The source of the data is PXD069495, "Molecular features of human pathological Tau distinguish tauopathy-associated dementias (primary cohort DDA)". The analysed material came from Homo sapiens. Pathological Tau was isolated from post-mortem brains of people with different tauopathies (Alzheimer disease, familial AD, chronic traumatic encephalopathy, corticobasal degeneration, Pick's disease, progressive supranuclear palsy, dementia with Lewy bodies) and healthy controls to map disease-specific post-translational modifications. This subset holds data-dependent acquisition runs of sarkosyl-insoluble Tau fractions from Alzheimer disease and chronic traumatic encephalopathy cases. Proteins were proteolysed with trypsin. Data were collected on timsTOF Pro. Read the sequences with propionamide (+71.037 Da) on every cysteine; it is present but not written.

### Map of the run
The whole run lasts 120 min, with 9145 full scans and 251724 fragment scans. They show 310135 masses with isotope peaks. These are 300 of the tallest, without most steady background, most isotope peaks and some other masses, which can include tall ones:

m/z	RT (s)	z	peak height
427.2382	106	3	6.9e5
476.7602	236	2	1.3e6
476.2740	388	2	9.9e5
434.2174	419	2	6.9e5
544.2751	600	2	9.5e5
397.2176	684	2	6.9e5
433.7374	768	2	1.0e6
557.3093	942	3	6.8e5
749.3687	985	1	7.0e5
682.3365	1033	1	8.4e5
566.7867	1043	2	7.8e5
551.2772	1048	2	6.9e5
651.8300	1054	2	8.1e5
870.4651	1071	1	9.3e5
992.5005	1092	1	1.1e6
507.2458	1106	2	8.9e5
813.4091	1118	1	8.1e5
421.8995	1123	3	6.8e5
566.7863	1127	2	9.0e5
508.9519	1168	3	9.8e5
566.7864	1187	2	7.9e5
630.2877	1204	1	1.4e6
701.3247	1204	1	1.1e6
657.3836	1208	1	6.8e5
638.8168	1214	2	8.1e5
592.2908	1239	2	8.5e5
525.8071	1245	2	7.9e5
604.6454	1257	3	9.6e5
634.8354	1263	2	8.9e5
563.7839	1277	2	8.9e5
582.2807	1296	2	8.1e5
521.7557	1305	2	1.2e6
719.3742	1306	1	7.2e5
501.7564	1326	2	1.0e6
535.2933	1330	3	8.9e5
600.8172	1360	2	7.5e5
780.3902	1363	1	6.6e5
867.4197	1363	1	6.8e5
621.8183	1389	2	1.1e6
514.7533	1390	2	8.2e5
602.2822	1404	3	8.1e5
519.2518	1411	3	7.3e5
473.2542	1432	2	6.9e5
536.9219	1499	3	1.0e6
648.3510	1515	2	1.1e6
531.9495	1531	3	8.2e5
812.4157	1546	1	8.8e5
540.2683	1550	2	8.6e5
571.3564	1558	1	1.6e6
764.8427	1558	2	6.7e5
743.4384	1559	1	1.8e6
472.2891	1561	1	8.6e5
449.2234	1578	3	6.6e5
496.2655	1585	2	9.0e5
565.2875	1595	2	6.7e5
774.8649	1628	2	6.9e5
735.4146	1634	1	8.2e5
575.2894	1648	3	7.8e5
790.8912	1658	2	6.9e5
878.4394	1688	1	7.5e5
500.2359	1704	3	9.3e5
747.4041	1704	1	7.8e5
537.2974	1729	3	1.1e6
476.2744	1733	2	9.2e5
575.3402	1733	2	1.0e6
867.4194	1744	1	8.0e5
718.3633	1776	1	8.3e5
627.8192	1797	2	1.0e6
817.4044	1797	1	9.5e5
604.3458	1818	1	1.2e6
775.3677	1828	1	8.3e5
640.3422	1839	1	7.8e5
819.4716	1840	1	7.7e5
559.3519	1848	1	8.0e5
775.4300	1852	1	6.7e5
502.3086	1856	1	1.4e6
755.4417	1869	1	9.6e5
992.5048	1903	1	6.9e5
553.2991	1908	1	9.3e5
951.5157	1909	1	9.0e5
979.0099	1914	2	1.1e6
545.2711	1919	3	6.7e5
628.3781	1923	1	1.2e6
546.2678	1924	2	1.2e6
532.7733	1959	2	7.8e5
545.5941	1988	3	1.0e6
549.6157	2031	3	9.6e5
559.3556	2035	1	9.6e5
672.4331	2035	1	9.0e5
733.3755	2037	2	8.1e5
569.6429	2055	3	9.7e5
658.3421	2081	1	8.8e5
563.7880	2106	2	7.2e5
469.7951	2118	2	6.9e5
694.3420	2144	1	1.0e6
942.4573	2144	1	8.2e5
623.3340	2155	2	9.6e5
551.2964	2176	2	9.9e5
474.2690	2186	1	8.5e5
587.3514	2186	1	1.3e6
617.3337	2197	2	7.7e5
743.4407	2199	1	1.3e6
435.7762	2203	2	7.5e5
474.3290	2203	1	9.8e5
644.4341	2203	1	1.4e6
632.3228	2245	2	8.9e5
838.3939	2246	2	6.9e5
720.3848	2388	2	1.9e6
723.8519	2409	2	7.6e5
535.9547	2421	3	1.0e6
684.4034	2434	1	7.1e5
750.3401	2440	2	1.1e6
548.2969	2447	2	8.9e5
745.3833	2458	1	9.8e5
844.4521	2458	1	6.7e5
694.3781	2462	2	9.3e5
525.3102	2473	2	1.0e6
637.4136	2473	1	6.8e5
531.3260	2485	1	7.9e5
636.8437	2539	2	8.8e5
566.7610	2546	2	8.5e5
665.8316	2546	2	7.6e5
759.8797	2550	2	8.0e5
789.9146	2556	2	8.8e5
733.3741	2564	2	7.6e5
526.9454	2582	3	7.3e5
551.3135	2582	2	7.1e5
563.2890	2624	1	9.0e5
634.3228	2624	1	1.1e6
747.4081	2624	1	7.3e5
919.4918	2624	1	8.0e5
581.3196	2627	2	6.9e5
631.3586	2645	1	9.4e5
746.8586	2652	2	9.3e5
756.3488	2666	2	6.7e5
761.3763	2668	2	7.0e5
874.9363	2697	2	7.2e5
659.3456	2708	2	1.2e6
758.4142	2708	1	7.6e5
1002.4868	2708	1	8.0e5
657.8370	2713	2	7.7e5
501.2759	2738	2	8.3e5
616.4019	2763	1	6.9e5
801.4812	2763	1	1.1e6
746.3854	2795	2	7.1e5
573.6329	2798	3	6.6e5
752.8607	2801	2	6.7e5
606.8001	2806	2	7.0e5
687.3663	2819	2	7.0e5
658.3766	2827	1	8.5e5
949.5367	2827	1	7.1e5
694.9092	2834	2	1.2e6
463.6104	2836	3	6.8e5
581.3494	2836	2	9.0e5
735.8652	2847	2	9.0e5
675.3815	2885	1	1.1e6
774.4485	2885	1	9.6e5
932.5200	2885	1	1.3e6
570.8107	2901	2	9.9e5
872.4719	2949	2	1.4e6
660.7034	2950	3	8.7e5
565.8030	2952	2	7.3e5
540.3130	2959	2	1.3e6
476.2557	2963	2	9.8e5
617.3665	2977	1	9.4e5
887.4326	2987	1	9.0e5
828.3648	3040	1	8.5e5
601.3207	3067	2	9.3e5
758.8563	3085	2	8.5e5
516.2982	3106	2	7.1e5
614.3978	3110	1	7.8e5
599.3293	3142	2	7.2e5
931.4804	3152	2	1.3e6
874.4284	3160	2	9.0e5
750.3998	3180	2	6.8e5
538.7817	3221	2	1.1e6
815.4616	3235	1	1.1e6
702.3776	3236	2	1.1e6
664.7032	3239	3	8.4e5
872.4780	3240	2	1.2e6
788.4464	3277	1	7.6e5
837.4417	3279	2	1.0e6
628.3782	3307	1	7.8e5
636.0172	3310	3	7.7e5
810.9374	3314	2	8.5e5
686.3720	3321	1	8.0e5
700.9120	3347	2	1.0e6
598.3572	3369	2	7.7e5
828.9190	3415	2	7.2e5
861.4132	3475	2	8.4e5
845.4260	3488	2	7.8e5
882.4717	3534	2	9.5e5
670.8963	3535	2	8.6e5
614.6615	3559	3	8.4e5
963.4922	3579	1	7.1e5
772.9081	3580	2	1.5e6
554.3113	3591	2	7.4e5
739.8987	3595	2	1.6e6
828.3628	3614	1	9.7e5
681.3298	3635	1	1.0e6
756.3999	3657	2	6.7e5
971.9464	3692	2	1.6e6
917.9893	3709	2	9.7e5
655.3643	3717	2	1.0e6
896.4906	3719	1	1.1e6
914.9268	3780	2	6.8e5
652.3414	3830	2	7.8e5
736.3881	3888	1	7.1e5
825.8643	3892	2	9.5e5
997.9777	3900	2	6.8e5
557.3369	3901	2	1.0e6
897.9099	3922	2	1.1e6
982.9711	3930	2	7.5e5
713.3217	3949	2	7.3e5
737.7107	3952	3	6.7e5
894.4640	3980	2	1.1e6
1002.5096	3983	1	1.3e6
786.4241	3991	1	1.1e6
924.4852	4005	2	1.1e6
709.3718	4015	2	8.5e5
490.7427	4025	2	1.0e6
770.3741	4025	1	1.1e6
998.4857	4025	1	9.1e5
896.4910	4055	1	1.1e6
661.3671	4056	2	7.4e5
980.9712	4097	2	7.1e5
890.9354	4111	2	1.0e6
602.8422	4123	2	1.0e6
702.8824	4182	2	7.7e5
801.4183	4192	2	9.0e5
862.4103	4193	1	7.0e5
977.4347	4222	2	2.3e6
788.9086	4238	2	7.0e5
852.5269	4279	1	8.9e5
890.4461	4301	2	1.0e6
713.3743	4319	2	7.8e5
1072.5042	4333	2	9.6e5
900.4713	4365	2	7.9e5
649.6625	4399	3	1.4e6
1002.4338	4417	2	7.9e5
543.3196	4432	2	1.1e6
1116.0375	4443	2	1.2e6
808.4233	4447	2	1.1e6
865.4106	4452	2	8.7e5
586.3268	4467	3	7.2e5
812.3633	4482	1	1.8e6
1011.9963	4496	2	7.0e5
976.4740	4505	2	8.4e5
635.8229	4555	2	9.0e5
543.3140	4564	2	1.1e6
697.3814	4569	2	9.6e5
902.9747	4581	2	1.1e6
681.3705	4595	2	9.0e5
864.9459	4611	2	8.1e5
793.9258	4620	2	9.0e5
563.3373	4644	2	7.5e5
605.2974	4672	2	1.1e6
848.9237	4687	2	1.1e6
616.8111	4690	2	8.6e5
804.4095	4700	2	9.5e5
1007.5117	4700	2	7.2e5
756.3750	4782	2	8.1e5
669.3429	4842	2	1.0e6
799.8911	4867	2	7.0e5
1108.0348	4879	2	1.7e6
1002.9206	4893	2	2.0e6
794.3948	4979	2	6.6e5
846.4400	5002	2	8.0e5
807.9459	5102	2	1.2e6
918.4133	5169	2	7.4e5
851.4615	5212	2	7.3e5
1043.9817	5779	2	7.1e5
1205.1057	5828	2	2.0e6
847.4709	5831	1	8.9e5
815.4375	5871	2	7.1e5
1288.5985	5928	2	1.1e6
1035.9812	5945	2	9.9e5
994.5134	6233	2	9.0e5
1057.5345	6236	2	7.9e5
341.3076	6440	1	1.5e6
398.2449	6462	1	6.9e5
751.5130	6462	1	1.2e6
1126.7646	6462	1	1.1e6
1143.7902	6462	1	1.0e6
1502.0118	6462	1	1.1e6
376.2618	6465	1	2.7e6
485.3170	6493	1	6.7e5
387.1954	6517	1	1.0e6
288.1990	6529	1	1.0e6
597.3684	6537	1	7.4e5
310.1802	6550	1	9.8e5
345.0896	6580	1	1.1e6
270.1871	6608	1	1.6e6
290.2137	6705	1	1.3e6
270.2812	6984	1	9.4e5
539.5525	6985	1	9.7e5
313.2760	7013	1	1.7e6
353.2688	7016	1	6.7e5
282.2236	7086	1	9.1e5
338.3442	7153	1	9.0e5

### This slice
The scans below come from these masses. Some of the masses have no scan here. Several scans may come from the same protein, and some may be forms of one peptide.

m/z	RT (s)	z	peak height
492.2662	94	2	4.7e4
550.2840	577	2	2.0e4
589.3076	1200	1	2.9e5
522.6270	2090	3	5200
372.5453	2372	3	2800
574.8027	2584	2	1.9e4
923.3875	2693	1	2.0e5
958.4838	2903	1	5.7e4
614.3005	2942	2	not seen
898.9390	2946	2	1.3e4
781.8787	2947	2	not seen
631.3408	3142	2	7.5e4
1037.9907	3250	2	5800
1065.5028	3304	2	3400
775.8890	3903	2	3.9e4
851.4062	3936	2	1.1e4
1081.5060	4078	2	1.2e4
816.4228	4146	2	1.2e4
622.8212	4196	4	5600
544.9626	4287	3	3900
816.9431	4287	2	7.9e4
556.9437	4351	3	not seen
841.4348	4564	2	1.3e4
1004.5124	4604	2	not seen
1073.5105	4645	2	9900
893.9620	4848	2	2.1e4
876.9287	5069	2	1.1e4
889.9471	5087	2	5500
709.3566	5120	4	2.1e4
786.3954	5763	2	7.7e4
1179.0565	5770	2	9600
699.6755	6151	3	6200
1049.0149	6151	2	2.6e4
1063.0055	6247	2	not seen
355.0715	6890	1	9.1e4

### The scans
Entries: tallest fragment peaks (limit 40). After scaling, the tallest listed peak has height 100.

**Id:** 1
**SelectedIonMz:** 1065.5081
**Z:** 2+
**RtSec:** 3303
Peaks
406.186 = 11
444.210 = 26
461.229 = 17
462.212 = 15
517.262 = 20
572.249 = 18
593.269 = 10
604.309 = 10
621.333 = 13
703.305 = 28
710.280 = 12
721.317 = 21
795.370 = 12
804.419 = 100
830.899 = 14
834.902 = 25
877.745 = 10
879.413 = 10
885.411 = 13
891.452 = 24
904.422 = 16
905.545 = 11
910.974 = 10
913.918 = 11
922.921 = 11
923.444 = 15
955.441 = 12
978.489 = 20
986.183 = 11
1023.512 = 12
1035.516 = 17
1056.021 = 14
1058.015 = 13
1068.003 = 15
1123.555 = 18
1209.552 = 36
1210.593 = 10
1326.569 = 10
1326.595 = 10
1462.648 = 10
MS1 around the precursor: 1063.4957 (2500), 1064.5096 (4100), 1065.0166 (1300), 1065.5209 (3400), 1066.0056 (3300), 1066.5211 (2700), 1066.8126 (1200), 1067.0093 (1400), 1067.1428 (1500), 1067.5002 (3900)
Explained peaks: 444.210 is b5-H2O; 462.212 is b5; 593.269 is b6; 703.305 is b7-H2O; 721.317 is b7; 804.419 is y8; 834.902 is y17^2; 891.452 is y9; 904.422 is b9-NH3; 978.489 is y10; 1035.516 is y11; 1209.552 is y13; 1326.595 is b14; 1462.648 is b16-H2O
First choice: SLSSSMQSLSSGSSPGSLTSSR (prob. 90%)
From: Protein KIBRA (WWC1, Q8IX03)

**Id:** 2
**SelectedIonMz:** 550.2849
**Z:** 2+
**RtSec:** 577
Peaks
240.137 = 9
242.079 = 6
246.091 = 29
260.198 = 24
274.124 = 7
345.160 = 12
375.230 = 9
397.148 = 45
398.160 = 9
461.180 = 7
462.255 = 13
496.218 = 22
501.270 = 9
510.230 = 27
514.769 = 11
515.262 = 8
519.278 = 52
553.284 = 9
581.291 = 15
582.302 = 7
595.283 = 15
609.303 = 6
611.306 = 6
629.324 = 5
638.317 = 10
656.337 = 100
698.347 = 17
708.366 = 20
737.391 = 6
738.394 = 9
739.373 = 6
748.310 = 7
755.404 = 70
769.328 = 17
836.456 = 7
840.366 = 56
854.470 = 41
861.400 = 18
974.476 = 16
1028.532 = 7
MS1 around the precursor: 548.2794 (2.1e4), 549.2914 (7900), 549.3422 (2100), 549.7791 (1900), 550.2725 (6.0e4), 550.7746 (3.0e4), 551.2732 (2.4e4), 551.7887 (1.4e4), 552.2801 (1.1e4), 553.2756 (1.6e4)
Explained peaks: 246.091 is b2; 260.198 is y2; 274.124 is int(CV); 345.160 is b3; 375.230 is y3; 397.148 is int(HGSD); 462.255 is y4; 501.270 is y5-H2O; 514.769 is y9^2; 519.278 is y5; 581.291 is b5; 638.317 is b6; 656.337 is y6; 737.391 is y7-H2O; 755.404 is y7; 836.456 is y8-H2O; 840.366 is b8; 854.470 is y8; 1028.532 is y9
First choice: ACVVHGSDLK (prob. 99%)
From: Sodium/potassium-transporting ATPase subunit alpha-1 (ATP1A1, P05023) (or a close relative)

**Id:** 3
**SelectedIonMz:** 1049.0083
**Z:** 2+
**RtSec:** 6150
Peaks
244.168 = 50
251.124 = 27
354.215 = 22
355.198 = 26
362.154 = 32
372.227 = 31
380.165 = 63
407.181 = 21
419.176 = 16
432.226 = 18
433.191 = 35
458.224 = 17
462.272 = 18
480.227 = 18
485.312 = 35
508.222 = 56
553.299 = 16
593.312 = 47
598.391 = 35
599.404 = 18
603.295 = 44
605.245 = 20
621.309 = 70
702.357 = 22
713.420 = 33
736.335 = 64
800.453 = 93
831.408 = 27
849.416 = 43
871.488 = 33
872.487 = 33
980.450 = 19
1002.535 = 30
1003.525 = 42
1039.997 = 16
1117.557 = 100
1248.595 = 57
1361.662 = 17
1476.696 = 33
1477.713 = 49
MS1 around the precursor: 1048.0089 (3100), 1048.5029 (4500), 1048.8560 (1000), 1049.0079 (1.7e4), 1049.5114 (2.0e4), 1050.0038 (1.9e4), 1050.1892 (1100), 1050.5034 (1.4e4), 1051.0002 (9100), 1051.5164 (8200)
Explained peaks: 244.168 is y2; 251.124 is a2; 354.215 is y3-H2O; 355.198 is y3-NH3; 362.154 is b3-H2O; 372.227 is y3; 380.165 is b3; 433.191 is b4-H2O; 480.227 is a5; 485.312 is y4; 508.222 is b5; 593.312 is a6; 598.391 is y5; 603.295 is b6-H2O; 621.309 is b6; 713.420 is y6; 736.335 is b7; 800.453 is y7; 831.408 is b8-H2O; 849.416 is b8; 871.488 is y8; 872.487 is y8 M+1; 980.450 is b9; 1002.535 is y9; 1039.997 is precursor-H2O^2; 1117.557 is y10; 1248.595 is y11; 1361.662 is y12; 1476.696 is y13
First choice: MFTAGIDLMDMASDILQPK (prob. 99%)
From: Delta(3,5)-Delta(2,4)-dienoyl-CoA isomerase, mitochondrial (ECH1, Q13011)

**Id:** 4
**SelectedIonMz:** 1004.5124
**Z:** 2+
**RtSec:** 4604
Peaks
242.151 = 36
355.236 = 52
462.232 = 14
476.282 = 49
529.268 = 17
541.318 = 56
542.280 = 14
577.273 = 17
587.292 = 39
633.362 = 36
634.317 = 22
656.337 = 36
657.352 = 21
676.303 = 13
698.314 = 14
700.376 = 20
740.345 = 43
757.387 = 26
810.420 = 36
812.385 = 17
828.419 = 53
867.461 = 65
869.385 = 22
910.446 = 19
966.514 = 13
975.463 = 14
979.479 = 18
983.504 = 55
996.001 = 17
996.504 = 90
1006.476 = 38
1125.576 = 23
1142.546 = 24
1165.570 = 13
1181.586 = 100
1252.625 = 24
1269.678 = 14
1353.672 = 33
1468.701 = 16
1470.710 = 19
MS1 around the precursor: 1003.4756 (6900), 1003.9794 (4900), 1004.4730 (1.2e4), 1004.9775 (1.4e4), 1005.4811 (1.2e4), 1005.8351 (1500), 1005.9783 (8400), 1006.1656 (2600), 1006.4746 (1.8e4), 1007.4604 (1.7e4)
Explained peaks: 242.151 is b2; 355.236 is b3; 476.282 is y4; 541.318 is b4; 656.337 is b5; 757.387 is b6; 810.420 is b7-H2O; 828.419 is b7; 996.001 is precursor-NH3^2; 1142.546 is b10
First choice: LQIWDTAGQESFRSITR (prob. 99%)
From: Ras-related protein Rab-2A (RAB2A, P61019) (or a close relative)

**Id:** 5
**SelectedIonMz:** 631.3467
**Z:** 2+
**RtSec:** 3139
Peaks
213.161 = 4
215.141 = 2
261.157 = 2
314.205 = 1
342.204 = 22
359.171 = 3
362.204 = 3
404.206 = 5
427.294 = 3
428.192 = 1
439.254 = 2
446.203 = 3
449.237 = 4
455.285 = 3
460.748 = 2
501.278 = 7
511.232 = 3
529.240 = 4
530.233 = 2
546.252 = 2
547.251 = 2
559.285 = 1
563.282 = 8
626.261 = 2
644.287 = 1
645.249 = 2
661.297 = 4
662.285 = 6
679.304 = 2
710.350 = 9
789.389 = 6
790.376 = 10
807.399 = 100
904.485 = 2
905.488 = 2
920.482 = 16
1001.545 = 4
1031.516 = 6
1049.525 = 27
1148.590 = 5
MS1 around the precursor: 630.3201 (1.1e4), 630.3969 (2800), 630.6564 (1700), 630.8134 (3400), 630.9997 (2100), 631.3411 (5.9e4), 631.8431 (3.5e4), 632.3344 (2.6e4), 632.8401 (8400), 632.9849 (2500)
Explained peaks: 213.161 is b2; 261.157 is y2; 314.205 is a3; 342.204 is b3; 359.171 is int(PFN); 362.204 is y3; 404.206 is y7^2; 427.294 is a4; 439.254 is int(VEIP); 446.203 is int(PFNS); 449.237 is y4; 455.285 is b4; 460.748 is y8^2; 546.252 is y5-NH3; 547.251 is int(PFNST); 563.282 is y5; 661.297 is int(PFNSTN); 710.350 is y6; 789.389 is y7-H2O; 790.376 is y7-NH3; 807.399 is y7; 920.482 is y8; 1001.545 is b9; 1031.516 is y9-H2O; 1049.525 is y9; 1148.590 is y10
First choice: IVEIPFNSTNK (prob. 99%)
From: Sodium/potassium-transporting ATPase subunit alpha-1 (ATP1A1, P05023)

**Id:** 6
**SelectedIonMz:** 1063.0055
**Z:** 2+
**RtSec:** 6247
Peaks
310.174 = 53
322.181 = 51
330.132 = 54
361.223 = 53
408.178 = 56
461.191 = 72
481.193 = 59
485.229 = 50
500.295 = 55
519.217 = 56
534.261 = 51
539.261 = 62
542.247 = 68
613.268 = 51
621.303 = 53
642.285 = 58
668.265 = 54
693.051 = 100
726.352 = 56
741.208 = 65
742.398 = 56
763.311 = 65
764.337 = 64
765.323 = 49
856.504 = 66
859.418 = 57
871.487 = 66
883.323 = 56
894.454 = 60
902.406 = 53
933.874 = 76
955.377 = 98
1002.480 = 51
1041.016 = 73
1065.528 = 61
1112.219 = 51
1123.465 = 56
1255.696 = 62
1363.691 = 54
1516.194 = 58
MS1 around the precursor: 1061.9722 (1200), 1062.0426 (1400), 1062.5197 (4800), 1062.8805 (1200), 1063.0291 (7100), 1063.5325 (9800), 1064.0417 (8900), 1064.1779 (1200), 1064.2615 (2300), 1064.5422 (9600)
Explained peaks: 461.191 is b4-H2O; 764.337 is b7; 859.418 is y16^2; 871.487 is y8; 1123.465 is b10
First choice: (fo)-MFTAGIDLMDMASDILQPK (prob. 35%)
From: Delta(3,5)-Delta(2,4)-dienoyl-CoA isomerase, mitochondrial (ECH1, Q13011), if the peptide is right

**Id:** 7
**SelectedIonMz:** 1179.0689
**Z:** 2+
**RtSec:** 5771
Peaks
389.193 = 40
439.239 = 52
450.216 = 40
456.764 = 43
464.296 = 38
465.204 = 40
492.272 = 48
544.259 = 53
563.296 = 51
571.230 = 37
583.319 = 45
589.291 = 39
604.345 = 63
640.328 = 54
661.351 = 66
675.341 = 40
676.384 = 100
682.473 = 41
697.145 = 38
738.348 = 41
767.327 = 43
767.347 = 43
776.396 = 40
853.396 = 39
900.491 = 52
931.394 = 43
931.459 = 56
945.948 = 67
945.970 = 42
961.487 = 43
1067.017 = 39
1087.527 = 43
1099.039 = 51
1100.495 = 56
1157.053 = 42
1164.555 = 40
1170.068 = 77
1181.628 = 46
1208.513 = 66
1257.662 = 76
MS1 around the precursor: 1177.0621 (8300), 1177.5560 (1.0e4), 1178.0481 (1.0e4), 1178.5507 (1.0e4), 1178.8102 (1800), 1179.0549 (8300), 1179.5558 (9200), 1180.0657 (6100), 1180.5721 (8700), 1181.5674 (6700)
Explained peaks: 450.216 is y3; 563.296 is y4; 676.384 is y5; 1100.495 is b9; 1170.068 is precursor-H2O^2; 1257.662 is y11
First choice: FPVFNMSYNPAENAVLLCTR (prob. 60%)
From: Coatomer subunit alpha (COPA, P53621), if the peptide is right

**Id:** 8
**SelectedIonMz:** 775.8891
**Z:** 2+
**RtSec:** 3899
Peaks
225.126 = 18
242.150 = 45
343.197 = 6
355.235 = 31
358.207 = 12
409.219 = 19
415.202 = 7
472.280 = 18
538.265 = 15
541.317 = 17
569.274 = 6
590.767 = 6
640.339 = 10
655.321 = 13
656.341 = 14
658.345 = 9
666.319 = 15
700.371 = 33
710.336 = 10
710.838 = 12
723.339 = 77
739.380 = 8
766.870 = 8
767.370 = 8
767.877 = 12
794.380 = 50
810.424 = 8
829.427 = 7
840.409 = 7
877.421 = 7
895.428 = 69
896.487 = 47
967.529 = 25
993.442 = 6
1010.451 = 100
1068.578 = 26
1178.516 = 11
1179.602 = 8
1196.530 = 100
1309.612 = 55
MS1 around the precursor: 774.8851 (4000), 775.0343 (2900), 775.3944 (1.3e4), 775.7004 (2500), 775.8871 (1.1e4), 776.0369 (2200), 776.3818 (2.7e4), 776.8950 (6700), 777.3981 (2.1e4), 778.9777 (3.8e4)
Against scan 4, this peptide measures about 457.25 Da lighter. Recurring here: scan 4's b2, b3, b4 and b5.
Explained peaks: 225.126 is b2-NH3; 242.150 is b2; 355.235 is b3; 409.219 is y3; 538.265 is y4; 541.317 is b4; 655.321 is y11^2; 656.341 is b5; 666.319 is y5; 710.336 is y12-H2O^2; 710.838 is y12-NH3^2; 723.339 is y6; 739.380 is b6-H2O; 766.870 is precursor-H2O^2; 767.370 is precursor-NH3^2; 767.877 is precursor-NH3^2 M+1; 794.380 is y7; 810.424 is b7-H2O; 877.421 is y8-H2O; 895.428 is y8; 993.442 is y9-NH3; 1010.451 is y9; 1178.516 is y10-H2O; 1196.530 is y10; 1309.612 is y11
First choice: LQIWDTAGQESFR (prob. 99%)
From: Ras-related protein Rab-2A (RAB2A, P61019) (or a close relative)

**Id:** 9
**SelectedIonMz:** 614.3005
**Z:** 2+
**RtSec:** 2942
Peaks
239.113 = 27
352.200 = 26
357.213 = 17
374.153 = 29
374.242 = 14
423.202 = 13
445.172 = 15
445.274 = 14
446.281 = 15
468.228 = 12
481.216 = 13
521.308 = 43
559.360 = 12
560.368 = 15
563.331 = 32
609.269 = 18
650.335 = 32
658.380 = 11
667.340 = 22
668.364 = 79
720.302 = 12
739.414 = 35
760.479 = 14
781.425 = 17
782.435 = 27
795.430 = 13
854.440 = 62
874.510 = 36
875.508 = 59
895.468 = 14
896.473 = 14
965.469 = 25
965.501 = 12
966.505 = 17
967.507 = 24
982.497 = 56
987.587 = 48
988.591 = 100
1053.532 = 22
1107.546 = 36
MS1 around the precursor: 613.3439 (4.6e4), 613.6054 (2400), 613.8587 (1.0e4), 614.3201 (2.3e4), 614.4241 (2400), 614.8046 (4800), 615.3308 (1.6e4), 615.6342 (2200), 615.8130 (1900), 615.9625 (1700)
Explained peaks: 357.213 is y3-NH3; 374.153 is b3; 374.242 is y3; 423.202 is int(FFQ); 521.308 is y4; 739.414 is y6; 854.440 is y7; 965.469 is y8-NH3; 982.497 is y8; 1053.532 is y9
First choice: CAQDAFFQVK (prob. 99%)
From: Delta(3,5)-Delta(2,4)-dienoyl-CoA isomerase, mitochondrial (ECH1, Q13011)

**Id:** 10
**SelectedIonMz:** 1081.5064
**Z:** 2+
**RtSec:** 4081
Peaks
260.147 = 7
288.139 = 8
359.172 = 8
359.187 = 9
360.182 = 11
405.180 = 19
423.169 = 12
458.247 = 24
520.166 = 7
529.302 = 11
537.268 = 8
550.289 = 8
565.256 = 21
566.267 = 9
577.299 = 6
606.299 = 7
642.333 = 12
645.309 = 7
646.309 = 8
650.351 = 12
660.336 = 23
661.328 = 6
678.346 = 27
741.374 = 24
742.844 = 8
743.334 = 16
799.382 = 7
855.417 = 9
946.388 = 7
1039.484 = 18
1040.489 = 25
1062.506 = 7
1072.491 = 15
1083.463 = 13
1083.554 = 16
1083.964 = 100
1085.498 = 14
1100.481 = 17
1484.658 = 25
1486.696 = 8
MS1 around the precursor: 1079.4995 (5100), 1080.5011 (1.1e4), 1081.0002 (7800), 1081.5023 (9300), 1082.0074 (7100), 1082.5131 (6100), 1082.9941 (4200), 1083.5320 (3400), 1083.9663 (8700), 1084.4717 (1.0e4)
Explained peaks: 537.268 is a5; 565.256 is b5; 606.299 is y5; 650.351 is a6; 660.336 is b6-H2O; 661.328 is b6-NH3; 678.346 is b6; 742.844 is y12^2; 799.382 is y13^2; 1072.491 is precursor-H2O^2; 1083.463 is y9-NH3; 1100.481 is y9; 1484.658 is y12
First choice: TTYQALPCLPSM(ox)YGYPNR (prob. 60%)
From: Coatomer subunit alpha (COPA, P53621), if the peptide is right

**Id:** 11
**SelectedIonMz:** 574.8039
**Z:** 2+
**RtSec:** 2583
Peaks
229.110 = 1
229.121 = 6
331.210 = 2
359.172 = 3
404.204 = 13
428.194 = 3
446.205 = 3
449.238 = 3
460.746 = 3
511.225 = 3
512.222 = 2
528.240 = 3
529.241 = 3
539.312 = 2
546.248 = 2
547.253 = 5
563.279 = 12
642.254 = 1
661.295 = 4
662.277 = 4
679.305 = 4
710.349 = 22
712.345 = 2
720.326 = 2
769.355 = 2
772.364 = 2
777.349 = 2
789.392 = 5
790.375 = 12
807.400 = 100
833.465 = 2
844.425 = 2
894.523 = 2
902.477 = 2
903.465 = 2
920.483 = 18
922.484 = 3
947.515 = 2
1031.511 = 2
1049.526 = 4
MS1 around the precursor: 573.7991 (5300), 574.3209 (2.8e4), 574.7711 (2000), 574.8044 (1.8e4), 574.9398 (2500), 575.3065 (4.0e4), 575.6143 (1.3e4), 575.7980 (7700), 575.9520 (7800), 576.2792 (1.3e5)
Against scan 5, the neutral mass is about 113.09 Da lighter. Recurring here: scan 5's y4, y5, y6, y7, y7^2, y8, y8^2 and y9. Shifted by that mass: that scan's b3 to 229.121 (b2 here).
Explained peaks: 229.121 is b2; 359.172 is int(PFN); 404.204 is y7^2; 446.205 is int(PFNS); 449.238 is y4; 460.746 is y8^2; 546.248 is y5-NH3; 547.253 is int(PFNST); 563.279 is y5; 661.295 is int(PFNSTN); 710.349 is y6; 789.392 is y7-H2O; 790.375 is y7-NH3; 807.400 is y7; 902.477 is y8-H2O; 903.465 is y8-NH3; 920.483 is y8; 1031.511 is y9-H2O; 1049.526 is y9
First choice: VEIPFNSTNK (prob. 99%)
From: Sodium/potassium-transporting ATPase subunit alpha-1 (ATP1A1, P05023)

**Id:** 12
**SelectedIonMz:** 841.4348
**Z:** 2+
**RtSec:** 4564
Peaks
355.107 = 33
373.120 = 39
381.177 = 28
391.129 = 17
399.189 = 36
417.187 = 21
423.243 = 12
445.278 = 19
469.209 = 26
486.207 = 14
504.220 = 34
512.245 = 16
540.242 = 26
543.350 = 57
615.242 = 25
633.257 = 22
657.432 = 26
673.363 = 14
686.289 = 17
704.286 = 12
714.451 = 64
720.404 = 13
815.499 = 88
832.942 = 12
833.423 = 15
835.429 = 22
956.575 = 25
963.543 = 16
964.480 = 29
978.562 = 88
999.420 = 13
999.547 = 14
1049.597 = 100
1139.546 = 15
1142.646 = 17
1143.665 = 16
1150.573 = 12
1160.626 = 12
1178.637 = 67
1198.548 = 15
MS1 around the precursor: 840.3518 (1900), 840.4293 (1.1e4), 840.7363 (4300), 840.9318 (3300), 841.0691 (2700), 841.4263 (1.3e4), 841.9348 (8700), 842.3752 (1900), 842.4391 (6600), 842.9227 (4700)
Explained peaks: 373.120 is b3-H2O; 391.129 is b3; 445.278 is y4; 486.207 is b4-H2O; 504.220 is b4; 615.242 is b5-H2O; 633.257 is b5; 657.432 is y6; 686.289 is b6-H2O; 704.286 is b6; 714.451 is y7; 815.499 is y8; 978.562 is y9; 1049.597 is y10; 1160.626 is y11-H2O; 1178.637 is y11
First choice: ESCLEAYTGIVQGLK (prob. 99%)
From: Importin subunit beta-1 (KPNB1, Q14974)

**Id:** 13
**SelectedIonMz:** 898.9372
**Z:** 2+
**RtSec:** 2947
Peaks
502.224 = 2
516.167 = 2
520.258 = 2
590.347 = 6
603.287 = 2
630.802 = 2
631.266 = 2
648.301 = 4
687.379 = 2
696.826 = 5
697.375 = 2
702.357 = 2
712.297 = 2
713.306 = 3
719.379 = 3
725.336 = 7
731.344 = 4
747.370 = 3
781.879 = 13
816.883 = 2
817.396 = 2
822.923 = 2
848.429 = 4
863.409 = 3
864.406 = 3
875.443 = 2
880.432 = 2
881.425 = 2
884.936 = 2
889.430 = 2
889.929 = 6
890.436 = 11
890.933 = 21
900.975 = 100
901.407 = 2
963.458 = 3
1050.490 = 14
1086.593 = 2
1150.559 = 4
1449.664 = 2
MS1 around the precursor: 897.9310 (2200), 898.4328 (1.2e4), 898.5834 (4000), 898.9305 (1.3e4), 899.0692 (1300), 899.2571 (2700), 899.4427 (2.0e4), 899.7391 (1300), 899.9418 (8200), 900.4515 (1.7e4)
Explained peaks: 590.347 is y4; 630.802 is y10-H2O^2; 648.301 is b6; 696.826 is y11^2; 702.357 is y5-NH3; 725.336 is y12^2; 747.370 is b7; 781.879 is y13^2; 848.429 is y6; 863.409 is y14^2; 889.929 is precursor-H2O^2; 890.436 is precursor-H2O^2 M+1; 890.933 is precursor-H2O^2 M+2; 963.458 is y7; 1050.490 is y8; 1449.664 is y12
First choice: AYLGNEVSDEECLKR (prob. 99%)
From: N-acylneuraminate cytidylyltransferase (CMAS, Q8NFW8)

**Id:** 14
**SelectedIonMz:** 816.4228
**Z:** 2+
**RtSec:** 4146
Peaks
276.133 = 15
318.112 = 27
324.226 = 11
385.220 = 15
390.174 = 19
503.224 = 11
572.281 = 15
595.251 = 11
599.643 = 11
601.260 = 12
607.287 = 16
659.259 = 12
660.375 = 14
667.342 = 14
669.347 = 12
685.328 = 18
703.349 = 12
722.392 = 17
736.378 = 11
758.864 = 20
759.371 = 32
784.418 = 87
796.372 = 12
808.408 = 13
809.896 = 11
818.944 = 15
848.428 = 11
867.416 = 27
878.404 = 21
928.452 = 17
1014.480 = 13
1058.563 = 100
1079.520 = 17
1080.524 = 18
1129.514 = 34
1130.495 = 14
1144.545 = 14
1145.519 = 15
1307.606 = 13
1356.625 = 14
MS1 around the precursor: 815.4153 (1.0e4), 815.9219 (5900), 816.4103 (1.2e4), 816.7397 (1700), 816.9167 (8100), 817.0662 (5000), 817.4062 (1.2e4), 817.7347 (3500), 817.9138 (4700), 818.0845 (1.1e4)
Explained peaks: 318.112 is b2; 572.281 is y4; 784.418 is precursor-CH4SO^2; 848.428 is y6; 1058.563 is y8
First choice: (ac)-M(ox)QAGKPILYSYFR (prob. 90%)
From: Maleylacetoacetate isomerase (GSTZ1, O43708)
Probably co-isolated: FQNIDFAEEVYTR [z=2] - 276.133 is b2; 390.174 is b3; 667.342 is y5; 867.416 is y7; 1129.514 is y9

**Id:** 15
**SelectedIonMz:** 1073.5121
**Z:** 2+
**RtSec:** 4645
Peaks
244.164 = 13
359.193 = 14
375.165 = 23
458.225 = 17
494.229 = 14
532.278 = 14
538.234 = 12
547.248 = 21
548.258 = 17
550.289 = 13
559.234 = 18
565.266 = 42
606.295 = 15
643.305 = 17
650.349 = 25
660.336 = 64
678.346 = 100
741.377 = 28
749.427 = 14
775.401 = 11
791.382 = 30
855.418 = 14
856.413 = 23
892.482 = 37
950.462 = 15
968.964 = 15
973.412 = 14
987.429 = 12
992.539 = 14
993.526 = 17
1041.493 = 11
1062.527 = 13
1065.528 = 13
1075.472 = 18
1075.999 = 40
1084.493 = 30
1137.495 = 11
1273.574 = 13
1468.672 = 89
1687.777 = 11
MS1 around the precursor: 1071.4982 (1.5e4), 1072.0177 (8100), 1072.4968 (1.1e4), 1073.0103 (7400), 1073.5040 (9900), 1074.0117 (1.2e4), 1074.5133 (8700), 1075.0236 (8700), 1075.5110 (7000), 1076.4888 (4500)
Explained peaks: 375.165 is int(YPN); 494.229 is b4; 547.248 is b5-H2O; 565.266 is b5; 606.295 is y5; 650.349 is a6; 660.336 is b6-H2O; 678.346 is b6; 775.401 is b7; 791.382 is y13^2; 987.429 is y8; 1062.527 is b9; 1084.493 is y9; 1468.672 is y12
First choice: TTYQALPCLPSMYGYPNR (prob. 90%)
From: Coatomer subunit alpha (COPA, P53621)

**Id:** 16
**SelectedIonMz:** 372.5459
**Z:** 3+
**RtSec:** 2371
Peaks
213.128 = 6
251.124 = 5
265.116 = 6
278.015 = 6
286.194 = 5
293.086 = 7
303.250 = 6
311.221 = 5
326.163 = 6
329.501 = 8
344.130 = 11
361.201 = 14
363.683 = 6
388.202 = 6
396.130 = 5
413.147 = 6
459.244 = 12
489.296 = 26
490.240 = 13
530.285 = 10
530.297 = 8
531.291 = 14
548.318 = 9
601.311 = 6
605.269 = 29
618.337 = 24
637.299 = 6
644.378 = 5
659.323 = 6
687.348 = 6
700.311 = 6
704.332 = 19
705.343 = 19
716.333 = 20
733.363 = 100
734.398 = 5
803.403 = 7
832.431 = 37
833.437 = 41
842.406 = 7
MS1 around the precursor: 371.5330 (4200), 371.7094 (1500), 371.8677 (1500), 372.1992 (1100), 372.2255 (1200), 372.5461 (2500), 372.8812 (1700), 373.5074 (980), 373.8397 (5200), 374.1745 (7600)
Explained peaks: -
First choice: unidentified

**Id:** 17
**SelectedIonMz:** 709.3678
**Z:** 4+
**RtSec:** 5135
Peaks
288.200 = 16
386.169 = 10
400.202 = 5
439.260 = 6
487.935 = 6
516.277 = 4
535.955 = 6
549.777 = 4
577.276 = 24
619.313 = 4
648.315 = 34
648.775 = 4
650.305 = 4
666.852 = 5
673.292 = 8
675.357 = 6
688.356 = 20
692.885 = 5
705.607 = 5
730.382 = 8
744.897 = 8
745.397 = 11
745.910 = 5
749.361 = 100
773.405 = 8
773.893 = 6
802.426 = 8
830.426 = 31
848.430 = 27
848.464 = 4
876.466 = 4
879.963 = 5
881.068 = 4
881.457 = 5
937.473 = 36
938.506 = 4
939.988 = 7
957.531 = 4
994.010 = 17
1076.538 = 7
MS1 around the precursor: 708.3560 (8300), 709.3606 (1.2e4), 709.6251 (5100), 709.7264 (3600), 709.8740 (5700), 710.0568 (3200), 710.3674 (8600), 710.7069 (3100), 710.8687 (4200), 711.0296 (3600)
Explained peaks: 288.200 is y2; 400.202 is b3; 577.276 is y4; 648.315 is y5; 688.356 is b13^2; 730.382 is y14^2; 744.897 is b14^2; 745.397 is b14^2 M+1; 749.361 is y6; 773.405 is b15^2; 830.426 is b17^2; 848.430 is y7; 879.963 is b18^2; 937.473 is b19^2; 994.010 is b20^2; 1076.538 is y9
First choice: CPKPVIAAVHGGCIGGGVDLVTACDIR (prob. 90%)
From: Delta(3,5)-Delta(2,4)-dienoyl-CoA isomerase, mitochondrial (ECH1, Q13011)

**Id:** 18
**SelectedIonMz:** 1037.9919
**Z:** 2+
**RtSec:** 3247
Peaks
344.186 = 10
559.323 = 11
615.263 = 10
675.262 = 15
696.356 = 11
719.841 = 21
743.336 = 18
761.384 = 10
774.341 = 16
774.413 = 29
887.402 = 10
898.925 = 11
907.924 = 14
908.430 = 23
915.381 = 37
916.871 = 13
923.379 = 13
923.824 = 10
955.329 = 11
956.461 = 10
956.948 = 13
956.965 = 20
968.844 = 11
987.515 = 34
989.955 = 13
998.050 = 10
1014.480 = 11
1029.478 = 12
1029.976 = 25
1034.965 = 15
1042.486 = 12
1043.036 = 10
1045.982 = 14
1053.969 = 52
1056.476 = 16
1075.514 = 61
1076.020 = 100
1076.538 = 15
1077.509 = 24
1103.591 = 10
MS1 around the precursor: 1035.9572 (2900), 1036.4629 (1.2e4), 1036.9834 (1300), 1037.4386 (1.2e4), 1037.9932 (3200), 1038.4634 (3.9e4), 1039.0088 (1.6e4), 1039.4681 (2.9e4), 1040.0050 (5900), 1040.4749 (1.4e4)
Explained peaks: 559.323 is y5; 743.336 is b7; 774.413 is y7; 898.925 is y18-H2O^2; 907.924 is y18^2; 908.430 is y18^2 M+1; 915.381 is b9; 956.461 is y19^2; 956.965 is y19^2 M+1; 1029.478 is precursor-NH3^2; 1029.976 is precursor-NH3^2 M+1
First choice: YPGPQAEGDSEGLSQGLVDR (prob. 90%)
From: Chromogranin-A (CHGA, P10645)

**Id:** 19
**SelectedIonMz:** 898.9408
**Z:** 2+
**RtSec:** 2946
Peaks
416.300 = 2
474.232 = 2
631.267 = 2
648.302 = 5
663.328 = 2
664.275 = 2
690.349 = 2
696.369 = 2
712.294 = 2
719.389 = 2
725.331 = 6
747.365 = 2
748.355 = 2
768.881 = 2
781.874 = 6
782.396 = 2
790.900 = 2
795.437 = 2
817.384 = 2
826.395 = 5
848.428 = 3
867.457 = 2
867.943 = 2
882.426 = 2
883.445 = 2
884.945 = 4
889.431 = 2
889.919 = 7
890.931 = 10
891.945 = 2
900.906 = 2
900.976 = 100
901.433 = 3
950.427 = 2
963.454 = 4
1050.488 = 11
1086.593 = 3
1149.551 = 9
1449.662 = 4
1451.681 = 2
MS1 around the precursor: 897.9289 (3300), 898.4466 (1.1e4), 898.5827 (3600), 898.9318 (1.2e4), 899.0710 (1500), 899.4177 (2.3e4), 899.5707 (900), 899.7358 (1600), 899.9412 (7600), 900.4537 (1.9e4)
Same precursor as scan 13 and at about the same time. Recurring here: scan 13's b6, b7, y6, y7, y8, y12, y12^2 and y13^2.
Explained peaks: 416.300 is y3; 631.267 is b6-NH3; 648.302 is b6; 719.389 is y5; 725.331 is y12^2; 747.365 is b7; 781.874 is y13^2; 817.384 is b8-NH3; 848.428 is y6; 889.919 is precursor-H2O^2; 963.454 is y7; 1050.488 is y8; 1149.551 is y9; 1449.662 is y12
First choice: AYLGNEVSDEECLKR (prob. 90%)
From: N-acylneuraminate cytidylyltransferase (CMAS, Q8NFW8)

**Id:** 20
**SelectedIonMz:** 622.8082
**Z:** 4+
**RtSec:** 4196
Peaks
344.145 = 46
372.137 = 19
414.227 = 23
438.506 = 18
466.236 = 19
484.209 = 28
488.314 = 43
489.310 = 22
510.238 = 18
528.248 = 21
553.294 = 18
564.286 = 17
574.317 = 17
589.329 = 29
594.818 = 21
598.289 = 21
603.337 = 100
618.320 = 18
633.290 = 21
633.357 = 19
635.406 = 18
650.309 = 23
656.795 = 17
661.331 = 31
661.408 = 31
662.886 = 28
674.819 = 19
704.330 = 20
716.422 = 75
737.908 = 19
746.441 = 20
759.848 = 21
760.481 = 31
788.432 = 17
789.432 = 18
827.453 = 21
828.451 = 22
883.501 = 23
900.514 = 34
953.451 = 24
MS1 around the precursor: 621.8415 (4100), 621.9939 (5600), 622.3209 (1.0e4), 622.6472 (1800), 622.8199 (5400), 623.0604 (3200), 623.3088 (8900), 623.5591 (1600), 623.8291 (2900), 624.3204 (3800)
Explained peaks: 344.145 is int(LDD); 414.227 is y7-NH3^2; 488.314 is y4; 603.337 is y5; 704.330 is y12^2; 716.422 is y6; 827.453 is y7-NH3; 828.451 is y7-NH3 M+1; 953.451 is b9
First choice: ACVVHGSDLKDMTSEQLDDILK (prob. 60%)
From: Sodium/potassium-transporting ATPase subunit alpha-1 (ATP1A1, P05023), if the peptide is right

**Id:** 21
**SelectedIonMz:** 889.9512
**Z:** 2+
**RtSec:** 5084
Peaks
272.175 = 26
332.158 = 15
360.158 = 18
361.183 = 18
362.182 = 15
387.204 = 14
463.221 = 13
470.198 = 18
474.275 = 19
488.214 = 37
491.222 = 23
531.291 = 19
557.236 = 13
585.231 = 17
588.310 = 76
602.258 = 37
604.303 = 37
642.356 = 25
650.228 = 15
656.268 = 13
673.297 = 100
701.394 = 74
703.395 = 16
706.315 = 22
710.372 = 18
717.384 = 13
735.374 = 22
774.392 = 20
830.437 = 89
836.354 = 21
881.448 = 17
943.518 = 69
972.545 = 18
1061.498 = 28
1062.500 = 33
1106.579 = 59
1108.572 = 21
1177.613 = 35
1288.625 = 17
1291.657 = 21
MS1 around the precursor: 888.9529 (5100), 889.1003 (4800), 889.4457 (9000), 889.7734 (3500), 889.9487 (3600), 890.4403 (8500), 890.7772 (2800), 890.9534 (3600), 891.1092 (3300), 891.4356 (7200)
Explained peaks: 332.158 is a3; 360.158 is b3; 361.183 is y3; 470.198 is b4-H2O; 474.275 is y4; 488.214 is b4; 531.291 is y5; 585.231 is b5-NH3; 588.310 is y6; 602.258 is b5; 656.268 is b6-NH3; 673.297 is b6; 701.394 is y7; 710.372 is y13^2; 830.437 is y8; 836.354 is b7; 943.518 is y9; 1106.579 is y10; 1177.613 is y11; 1291.657 is y12
First choice: (+26)-DAFQNAYLELGGLGER (prob. 85%)
From: Sodium/potassium-transporting ATPase subunit alpha-1 (ATP1A1, P05023)

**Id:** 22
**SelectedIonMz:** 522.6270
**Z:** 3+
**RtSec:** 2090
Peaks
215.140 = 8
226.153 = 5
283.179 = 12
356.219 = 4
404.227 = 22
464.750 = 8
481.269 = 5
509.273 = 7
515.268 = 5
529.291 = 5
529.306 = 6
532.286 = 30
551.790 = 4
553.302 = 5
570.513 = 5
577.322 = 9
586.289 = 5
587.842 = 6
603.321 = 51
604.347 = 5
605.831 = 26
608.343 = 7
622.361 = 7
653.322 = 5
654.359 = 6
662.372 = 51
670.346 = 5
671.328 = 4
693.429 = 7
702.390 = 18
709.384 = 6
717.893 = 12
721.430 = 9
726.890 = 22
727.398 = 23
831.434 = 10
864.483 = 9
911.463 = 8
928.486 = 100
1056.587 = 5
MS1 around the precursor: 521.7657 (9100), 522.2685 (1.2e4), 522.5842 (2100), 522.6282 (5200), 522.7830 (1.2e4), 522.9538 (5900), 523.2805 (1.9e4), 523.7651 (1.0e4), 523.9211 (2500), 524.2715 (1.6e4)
Explained peaks: 215.140 is a2; 283.179 is int(GPK); 356.219 is b3; 404.227 is y3; 464.750 is y8^2; 532.286 is y4; 577.322 is y10^2; 586.289 is y5-NH3; 603.321 is y5; 605.831 is y11^2; 622.361 is int(PKPEVA); 653.322 is int(PEVAQQ); 662.372 is y12^2; 702.390 is y6; 717.893 is y13-H2O^2; 726.890 is y13^2; 727.398 is y13^2 M+1; 831.434 is y7; 864.483 is b8; 911.463 is y8-NH3; 928.486 is y8; 1056.587 is y9
First choice: LELGPKPEVAQQTR (prob. 99%)
From: Coatomer subunit alpha (COPA, P53621)

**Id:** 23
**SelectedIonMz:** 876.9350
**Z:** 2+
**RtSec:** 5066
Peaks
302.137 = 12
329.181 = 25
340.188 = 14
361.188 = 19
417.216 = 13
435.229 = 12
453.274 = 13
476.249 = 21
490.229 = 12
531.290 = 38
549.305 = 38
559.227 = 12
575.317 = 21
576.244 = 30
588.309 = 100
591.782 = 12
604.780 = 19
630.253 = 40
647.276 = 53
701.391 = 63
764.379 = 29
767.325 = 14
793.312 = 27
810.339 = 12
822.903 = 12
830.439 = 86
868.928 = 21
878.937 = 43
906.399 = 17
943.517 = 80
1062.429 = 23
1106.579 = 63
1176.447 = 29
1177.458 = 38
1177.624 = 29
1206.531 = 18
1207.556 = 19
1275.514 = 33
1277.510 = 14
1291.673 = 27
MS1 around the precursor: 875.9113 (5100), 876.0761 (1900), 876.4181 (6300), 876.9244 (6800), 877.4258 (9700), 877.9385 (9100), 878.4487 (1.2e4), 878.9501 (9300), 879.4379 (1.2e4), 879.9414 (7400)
Compared with scan 21, this peptide measures about 26.03 Da lighter. The peaks in common include that scan's y5, y6, y7, y8, y9, y10, y11 and y12. Shifted by that mass: that scan's b6 to 647.276, b7 to 810.339.
Explained peaks: 361.188 is y3; 531.290 is y5; 576.244 is b5; 588.309 is y6; 630.253 is b6-NH3; 647.276 is b6; 701.391 is y7; 793.312 is b7-NH3; 810.339 is b7; 830.439 is y8; 906.399 is b8-NH3; 943.517 is y9; 1106.579 is y10; 1177.624 is y11; 1291.673 is y12
First choice: DAFQNAYLELGGLGER (prob. 99%)
From: Sodium/potassium-transporting ATPase subunit alpha-1 (ATP1A1, P05023)

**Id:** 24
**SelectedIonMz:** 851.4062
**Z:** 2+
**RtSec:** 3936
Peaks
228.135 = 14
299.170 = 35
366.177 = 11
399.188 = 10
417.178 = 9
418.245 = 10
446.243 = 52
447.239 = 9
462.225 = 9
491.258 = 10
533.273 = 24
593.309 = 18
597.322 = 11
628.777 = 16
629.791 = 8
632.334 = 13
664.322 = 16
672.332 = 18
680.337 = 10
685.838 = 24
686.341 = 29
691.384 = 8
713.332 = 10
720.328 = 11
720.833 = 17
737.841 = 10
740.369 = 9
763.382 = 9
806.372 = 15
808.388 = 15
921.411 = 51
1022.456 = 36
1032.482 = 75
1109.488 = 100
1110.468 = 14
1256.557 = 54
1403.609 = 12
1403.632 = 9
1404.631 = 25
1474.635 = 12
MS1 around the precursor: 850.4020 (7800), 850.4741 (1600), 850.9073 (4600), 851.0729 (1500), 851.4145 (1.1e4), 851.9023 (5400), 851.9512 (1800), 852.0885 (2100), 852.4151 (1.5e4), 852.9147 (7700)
Explained peaks: 228.135 is b2; 299.170 is b3; 418.245 is a4; 446.243 is b4; 533.273 is y5; 593.309 is b5; 628.777 is y11^2; 632.334 is y6; 680.337 is b6; 737.841 is y13^2; 763.382 is b7-H2O; 806.372 is y7; 921.411 is y8; 1022.456 is y9; 1109.488 is y10; 1256.557 is y11; 1403.632 is y12; 1474.635 is y13
First choice: NIAFFSTN(deam)CVEGTAR (prob. 99%)
From: Sodium/potassium-transporting ATPase subunit alpha-1 (ATP1A1, P05023)

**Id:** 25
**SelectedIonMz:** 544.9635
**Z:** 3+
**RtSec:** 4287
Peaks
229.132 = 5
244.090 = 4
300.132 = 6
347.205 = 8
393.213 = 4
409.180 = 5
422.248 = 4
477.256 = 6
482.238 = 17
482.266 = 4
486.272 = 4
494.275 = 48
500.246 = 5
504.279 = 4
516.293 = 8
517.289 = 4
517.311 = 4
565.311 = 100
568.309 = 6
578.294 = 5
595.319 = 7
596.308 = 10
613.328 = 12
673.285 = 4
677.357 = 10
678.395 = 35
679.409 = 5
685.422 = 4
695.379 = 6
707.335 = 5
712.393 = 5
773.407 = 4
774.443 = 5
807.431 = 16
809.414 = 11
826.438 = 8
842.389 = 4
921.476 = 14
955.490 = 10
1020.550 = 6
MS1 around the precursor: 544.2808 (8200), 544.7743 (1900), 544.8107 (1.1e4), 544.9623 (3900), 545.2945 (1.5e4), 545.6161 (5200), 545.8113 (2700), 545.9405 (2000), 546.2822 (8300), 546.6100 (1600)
Explained peaks: 229.132 is y2-NH3; 300.132 is int(GNQ); 347.205 is y3; 482.238 is b5-H2O; 494.275 is y4; 500.246 is b5; 565.311 is y5; 595.319 is b6-H2O; 596.308 is b6-NH3; 613.328 is b6; 678.395 is y6; 695.379 is b7-NH3; 712.393 is b7; 807.431 is y7; 809.414 is b8-NH3; 826.438 is b8; 921.476 is y8; 955.490 is b9; 1020.550 is y9
First choice: IGNQSLVNELAFTAR (prob. 99%)
From: Delta(3,5)-Delta(2,4)-dienoyl-CoA isomerase, mitochondrial (ECH1, Q13011)

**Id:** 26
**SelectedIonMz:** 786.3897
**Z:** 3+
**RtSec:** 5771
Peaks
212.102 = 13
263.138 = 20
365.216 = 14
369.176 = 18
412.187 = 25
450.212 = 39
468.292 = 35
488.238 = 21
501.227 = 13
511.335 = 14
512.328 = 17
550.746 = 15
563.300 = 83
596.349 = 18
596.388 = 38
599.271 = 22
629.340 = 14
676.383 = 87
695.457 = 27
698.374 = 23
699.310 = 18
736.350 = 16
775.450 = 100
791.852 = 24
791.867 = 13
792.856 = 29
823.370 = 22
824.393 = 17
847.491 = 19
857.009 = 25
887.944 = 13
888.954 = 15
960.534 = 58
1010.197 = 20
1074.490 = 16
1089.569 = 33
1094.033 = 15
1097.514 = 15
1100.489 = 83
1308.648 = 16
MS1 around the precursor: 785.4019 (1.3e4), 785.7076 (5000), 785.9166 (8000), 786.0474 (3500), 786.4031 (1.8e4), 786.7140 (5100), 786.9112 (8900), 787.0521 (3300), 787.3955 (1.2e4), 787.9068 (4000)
Explained peaks: 212.102 is int(NP); 412.187 is int(NPAE); 450.212 is y3; 563.300 is y4; 629.340 is y11^2; 676.383 is y5; 736.350 is b6; 775.450 is y6; 823.370 is b7; 960.534 is y8; 1089.569 is y9; 1100.489 is b9
First choice: FPVFNMSYNPAENAVLLCTR (prob. 90%)
From: Coatomer subunit alpha (COPA, P53621)

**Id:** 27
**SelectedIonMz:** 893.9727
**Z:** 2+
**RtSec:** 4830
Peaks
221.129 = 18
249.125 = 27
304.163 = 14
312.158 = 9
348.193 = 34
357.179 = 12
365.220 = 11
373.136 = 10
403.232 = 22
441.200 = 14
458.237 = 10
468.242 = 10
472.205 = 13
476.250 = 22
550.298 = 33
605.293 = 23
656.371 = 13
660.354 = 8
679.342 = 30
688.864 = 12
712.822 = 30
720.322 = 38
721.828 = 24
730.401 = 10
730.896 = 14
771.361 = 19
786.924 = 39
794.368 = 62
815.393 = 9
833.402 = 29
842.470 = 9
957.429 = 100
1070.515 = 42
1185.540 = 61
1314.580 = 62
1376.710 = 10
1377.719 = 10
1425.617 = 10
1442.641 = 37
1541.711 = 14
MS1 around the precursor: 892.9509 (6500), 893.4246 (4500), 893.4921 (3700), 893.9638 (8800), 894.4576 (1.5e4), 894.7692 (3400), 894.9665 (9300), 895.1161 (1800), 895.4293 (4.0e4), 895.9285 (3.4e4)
Explained peaks: 312.158 is b3; 468.242 is b5; 656.371 is y6-H2O; 660.354 is y13^2; 688.864 is y14^2; 786.924 is y16^2; 1376.710 is y14; 1377.719 is y14 M+1
First choice: VDPVGPLSFSGGVSELAR (prob. 60%)
From: DmX-like protein 1 (DMXL1, Q9Y485), if the peptide is right

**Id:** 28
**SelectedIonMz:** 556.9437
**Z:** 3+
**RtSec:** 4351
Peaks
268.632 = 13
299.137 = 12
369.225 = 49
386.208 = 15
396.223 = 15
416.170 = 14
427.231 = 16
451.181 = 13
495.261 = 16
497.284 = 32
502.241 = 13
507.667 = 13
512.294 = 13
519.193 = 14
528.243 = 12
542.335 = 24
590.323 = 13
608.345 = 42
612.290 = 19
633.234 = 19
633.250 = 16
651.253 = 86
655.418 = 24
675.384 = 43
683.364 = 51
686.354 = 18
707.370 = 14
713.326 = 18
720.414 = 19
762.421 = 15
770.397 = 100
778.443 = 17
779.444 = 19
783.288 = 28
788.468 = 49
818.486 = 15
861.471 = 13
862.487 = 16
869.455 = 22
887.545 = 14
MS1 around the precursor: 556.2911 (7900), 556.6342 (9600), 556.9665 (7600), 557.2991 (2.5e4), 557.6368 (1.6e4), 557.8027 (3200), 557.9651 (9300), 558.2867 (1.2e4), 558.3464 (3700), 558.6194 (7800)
Explained peaks: 519.193 is b5-H2O; 633.234 is b6-H2O; 651.253 is b6; 675.384 is y6; 770.397 is y14-H2O^2; 788.468 is y7; 887.545 is y8
First choice: (pyro)-QHSNSNMVIMLIGNK (prob. 90%)
From: Ras-related protein Rab-2A (RAB2A, P61019)

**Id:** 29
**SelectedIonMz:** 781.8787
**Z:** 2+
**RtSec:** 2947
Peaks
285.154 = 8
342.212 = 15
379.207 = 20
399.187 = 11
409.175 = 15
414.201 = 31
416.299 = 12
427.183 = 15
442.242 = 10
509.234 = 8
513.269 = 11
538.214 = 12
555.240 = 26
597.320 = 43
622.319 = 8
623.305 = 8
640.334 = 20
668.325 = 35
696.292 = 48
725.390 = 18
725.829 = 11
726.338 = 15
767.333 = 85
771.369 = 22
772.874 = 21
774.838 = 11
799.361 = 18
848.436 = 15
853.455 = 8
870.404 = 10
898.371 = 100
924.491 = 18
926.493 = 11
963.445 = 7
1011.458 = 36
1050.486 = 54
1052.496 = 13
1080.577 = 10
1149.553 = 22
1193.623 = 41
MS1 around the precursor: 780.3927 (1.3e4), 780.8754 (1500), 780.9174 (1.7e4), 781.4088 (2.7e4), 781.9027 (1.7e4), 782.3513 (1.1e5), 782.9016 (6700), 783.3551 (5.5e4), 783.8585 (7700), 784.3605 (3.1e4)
Relative to scan 13, this peptide measures about 234.12 Da lighter. The peaks in common include scan 13's y6, y7 and y8.
Explained peaks: 285.154 is b3; 414.201 is b4; 416.299 is y3; 513.269 is b5; 772.874 is precursor-H2O^2; 848.436 is y6; 963.445 is y7; 1050.486 is y8; 1149.553 is y9
First choice: LGNEVSDEECLKR (prob. 99%)
From: N-acylneuraminate cytidylyltransferase (CMAS, Q8NFW8)

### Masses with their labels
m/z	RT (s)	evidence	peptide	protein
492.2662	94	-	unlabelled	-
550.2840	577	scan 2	ACVVHGSDLK	ATP1A1 (or a close relative)
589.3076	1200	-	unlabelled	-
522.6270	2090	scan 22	LELGPKPEVAQQTR	COPA
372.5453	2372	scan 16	unlabelled	-
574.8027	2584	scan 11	VEIPFNSTNK	ATP1A1
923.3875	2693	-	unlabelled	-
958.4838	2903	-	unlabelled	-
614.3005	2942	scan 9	CAQDAFFQVK	ECH1
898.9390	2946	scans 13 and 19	AYLGNEVSDEECLKR	CMAS
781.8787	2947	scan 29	LGNEVSDEECLKR	CMAS
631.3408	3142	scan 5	IVEIPFNSTNK	ATP1A1
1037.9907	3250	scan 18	YPGPQAEGDSEGLSQGLVDR	CHGA
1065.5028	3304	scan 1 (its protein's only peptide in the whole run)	SLSSSMQSLSSGSSPGSLTSSR	WWC1 (rests on one peptide)
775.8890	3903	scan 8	LQIWDTAGQESFR	RAB2A (or a close relative)
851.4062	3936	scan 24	NIAFFSTN(deam)CVEGTAR	ATP1A1
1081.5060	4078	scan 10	TTYQALPCLPSM(ox)YGYPNR (uncertain)	COPA, if the peptide is right
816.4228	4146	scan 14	(ac)-M(ox)QAGKPILYSYFR	GSTZ1
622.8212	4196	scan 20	ACVVHGSDLKDMTSEQLDDILK (uncertain)	ATP1A1, if the peptide is right
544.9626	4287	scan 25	IGNQSLVNELAFTAR	ECH1
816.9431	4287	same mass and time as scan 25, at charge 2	IGNQSLVNELAFTAR	ECH1
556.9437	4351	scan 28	(pyro)-QHSNSNMVIMLIGNK	RAB2A
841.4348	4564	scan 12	ESCLEAYTGIVQGLK	KPNB1
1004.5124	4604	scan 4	LQIWDTAGQESFRSITR	RAB2A (or a close relative)
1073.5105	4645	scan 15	TTYQALPCLPSMYGYPNR	COPA
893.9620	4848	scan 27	VDPVGPLSFSGGVSELAR (uncertain)	DMXL1, if the peptide is right
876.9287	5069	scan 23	DAFQNAYLELGGLGER	ATP1A1
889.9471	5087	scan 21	(+26)-DAFQNAYLELGGLGER	ATP1A1
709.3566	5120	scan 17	CPKPVIAAVHGGCIGGGVDLVTACDIR	ECH1
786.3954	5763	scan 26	FPVFNMSYNPAENAVLLCTR	COPA
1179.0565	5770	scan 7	FPVFNMSYNPAENAVLLCTR (uncertain)	COPA, if the peptide is right
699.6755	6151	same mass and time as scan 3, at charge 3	MFTAGIDLMDMASDILQPK	ECH1
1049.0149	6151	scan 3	MFTAGIDLMDMASDILQPK	ECH1
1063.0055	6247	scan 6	(fo)-MFTAGIDLMDMASDILQPK (only a guess)	ECH1, if the peptide is right
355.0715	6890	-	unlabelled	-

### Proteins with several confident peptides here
- Scans 2, 5, 11, 21, 23 and 24: 5 peptides of Sodium/potassium-transporting ATPase subunit alpha-1 (ATP1A1, P05023). These scans cover residues 241-255, 477-487, 536-551 and 662-671 of its 1023 residues. 1 of the peptides could also come from a close relative. Scan 20 may belong here too.
- Scans 3, 9, 17 and 25: 4 peptides of Delta(3,5)-Delta(2,4)-dienoyl-CoA isomerase, mitochondrial (ECH1, Q13011). These scans cover residues 113-131, 159-185, 187-196 and 216-230 of its 328 residues. Scan 6 may belong here too.
- Scans 4, 8 and 28: 3 peptides of Ras-related protein Rab-2A (RAB2A, P61019). These scans cover residues 57-73 and 106-120 of its 212 residues. 2 of the peptides could also come from a close relative.
- Scans 13, 19 and 29: 2 peptides of N-acylneuraminate cytidylyltransferase (CMAS, Q8NFW8). These scans cover residues 369-383 of its 434 residues.
- Scans 15, 22 and 26: 3 peptides of Coatomer subunit alpha (COPA, P53621). These scans cover residues 363-382, 968-985 and 1129-1142 of its 1224 residues. Scans 7 and 10 may belong here too.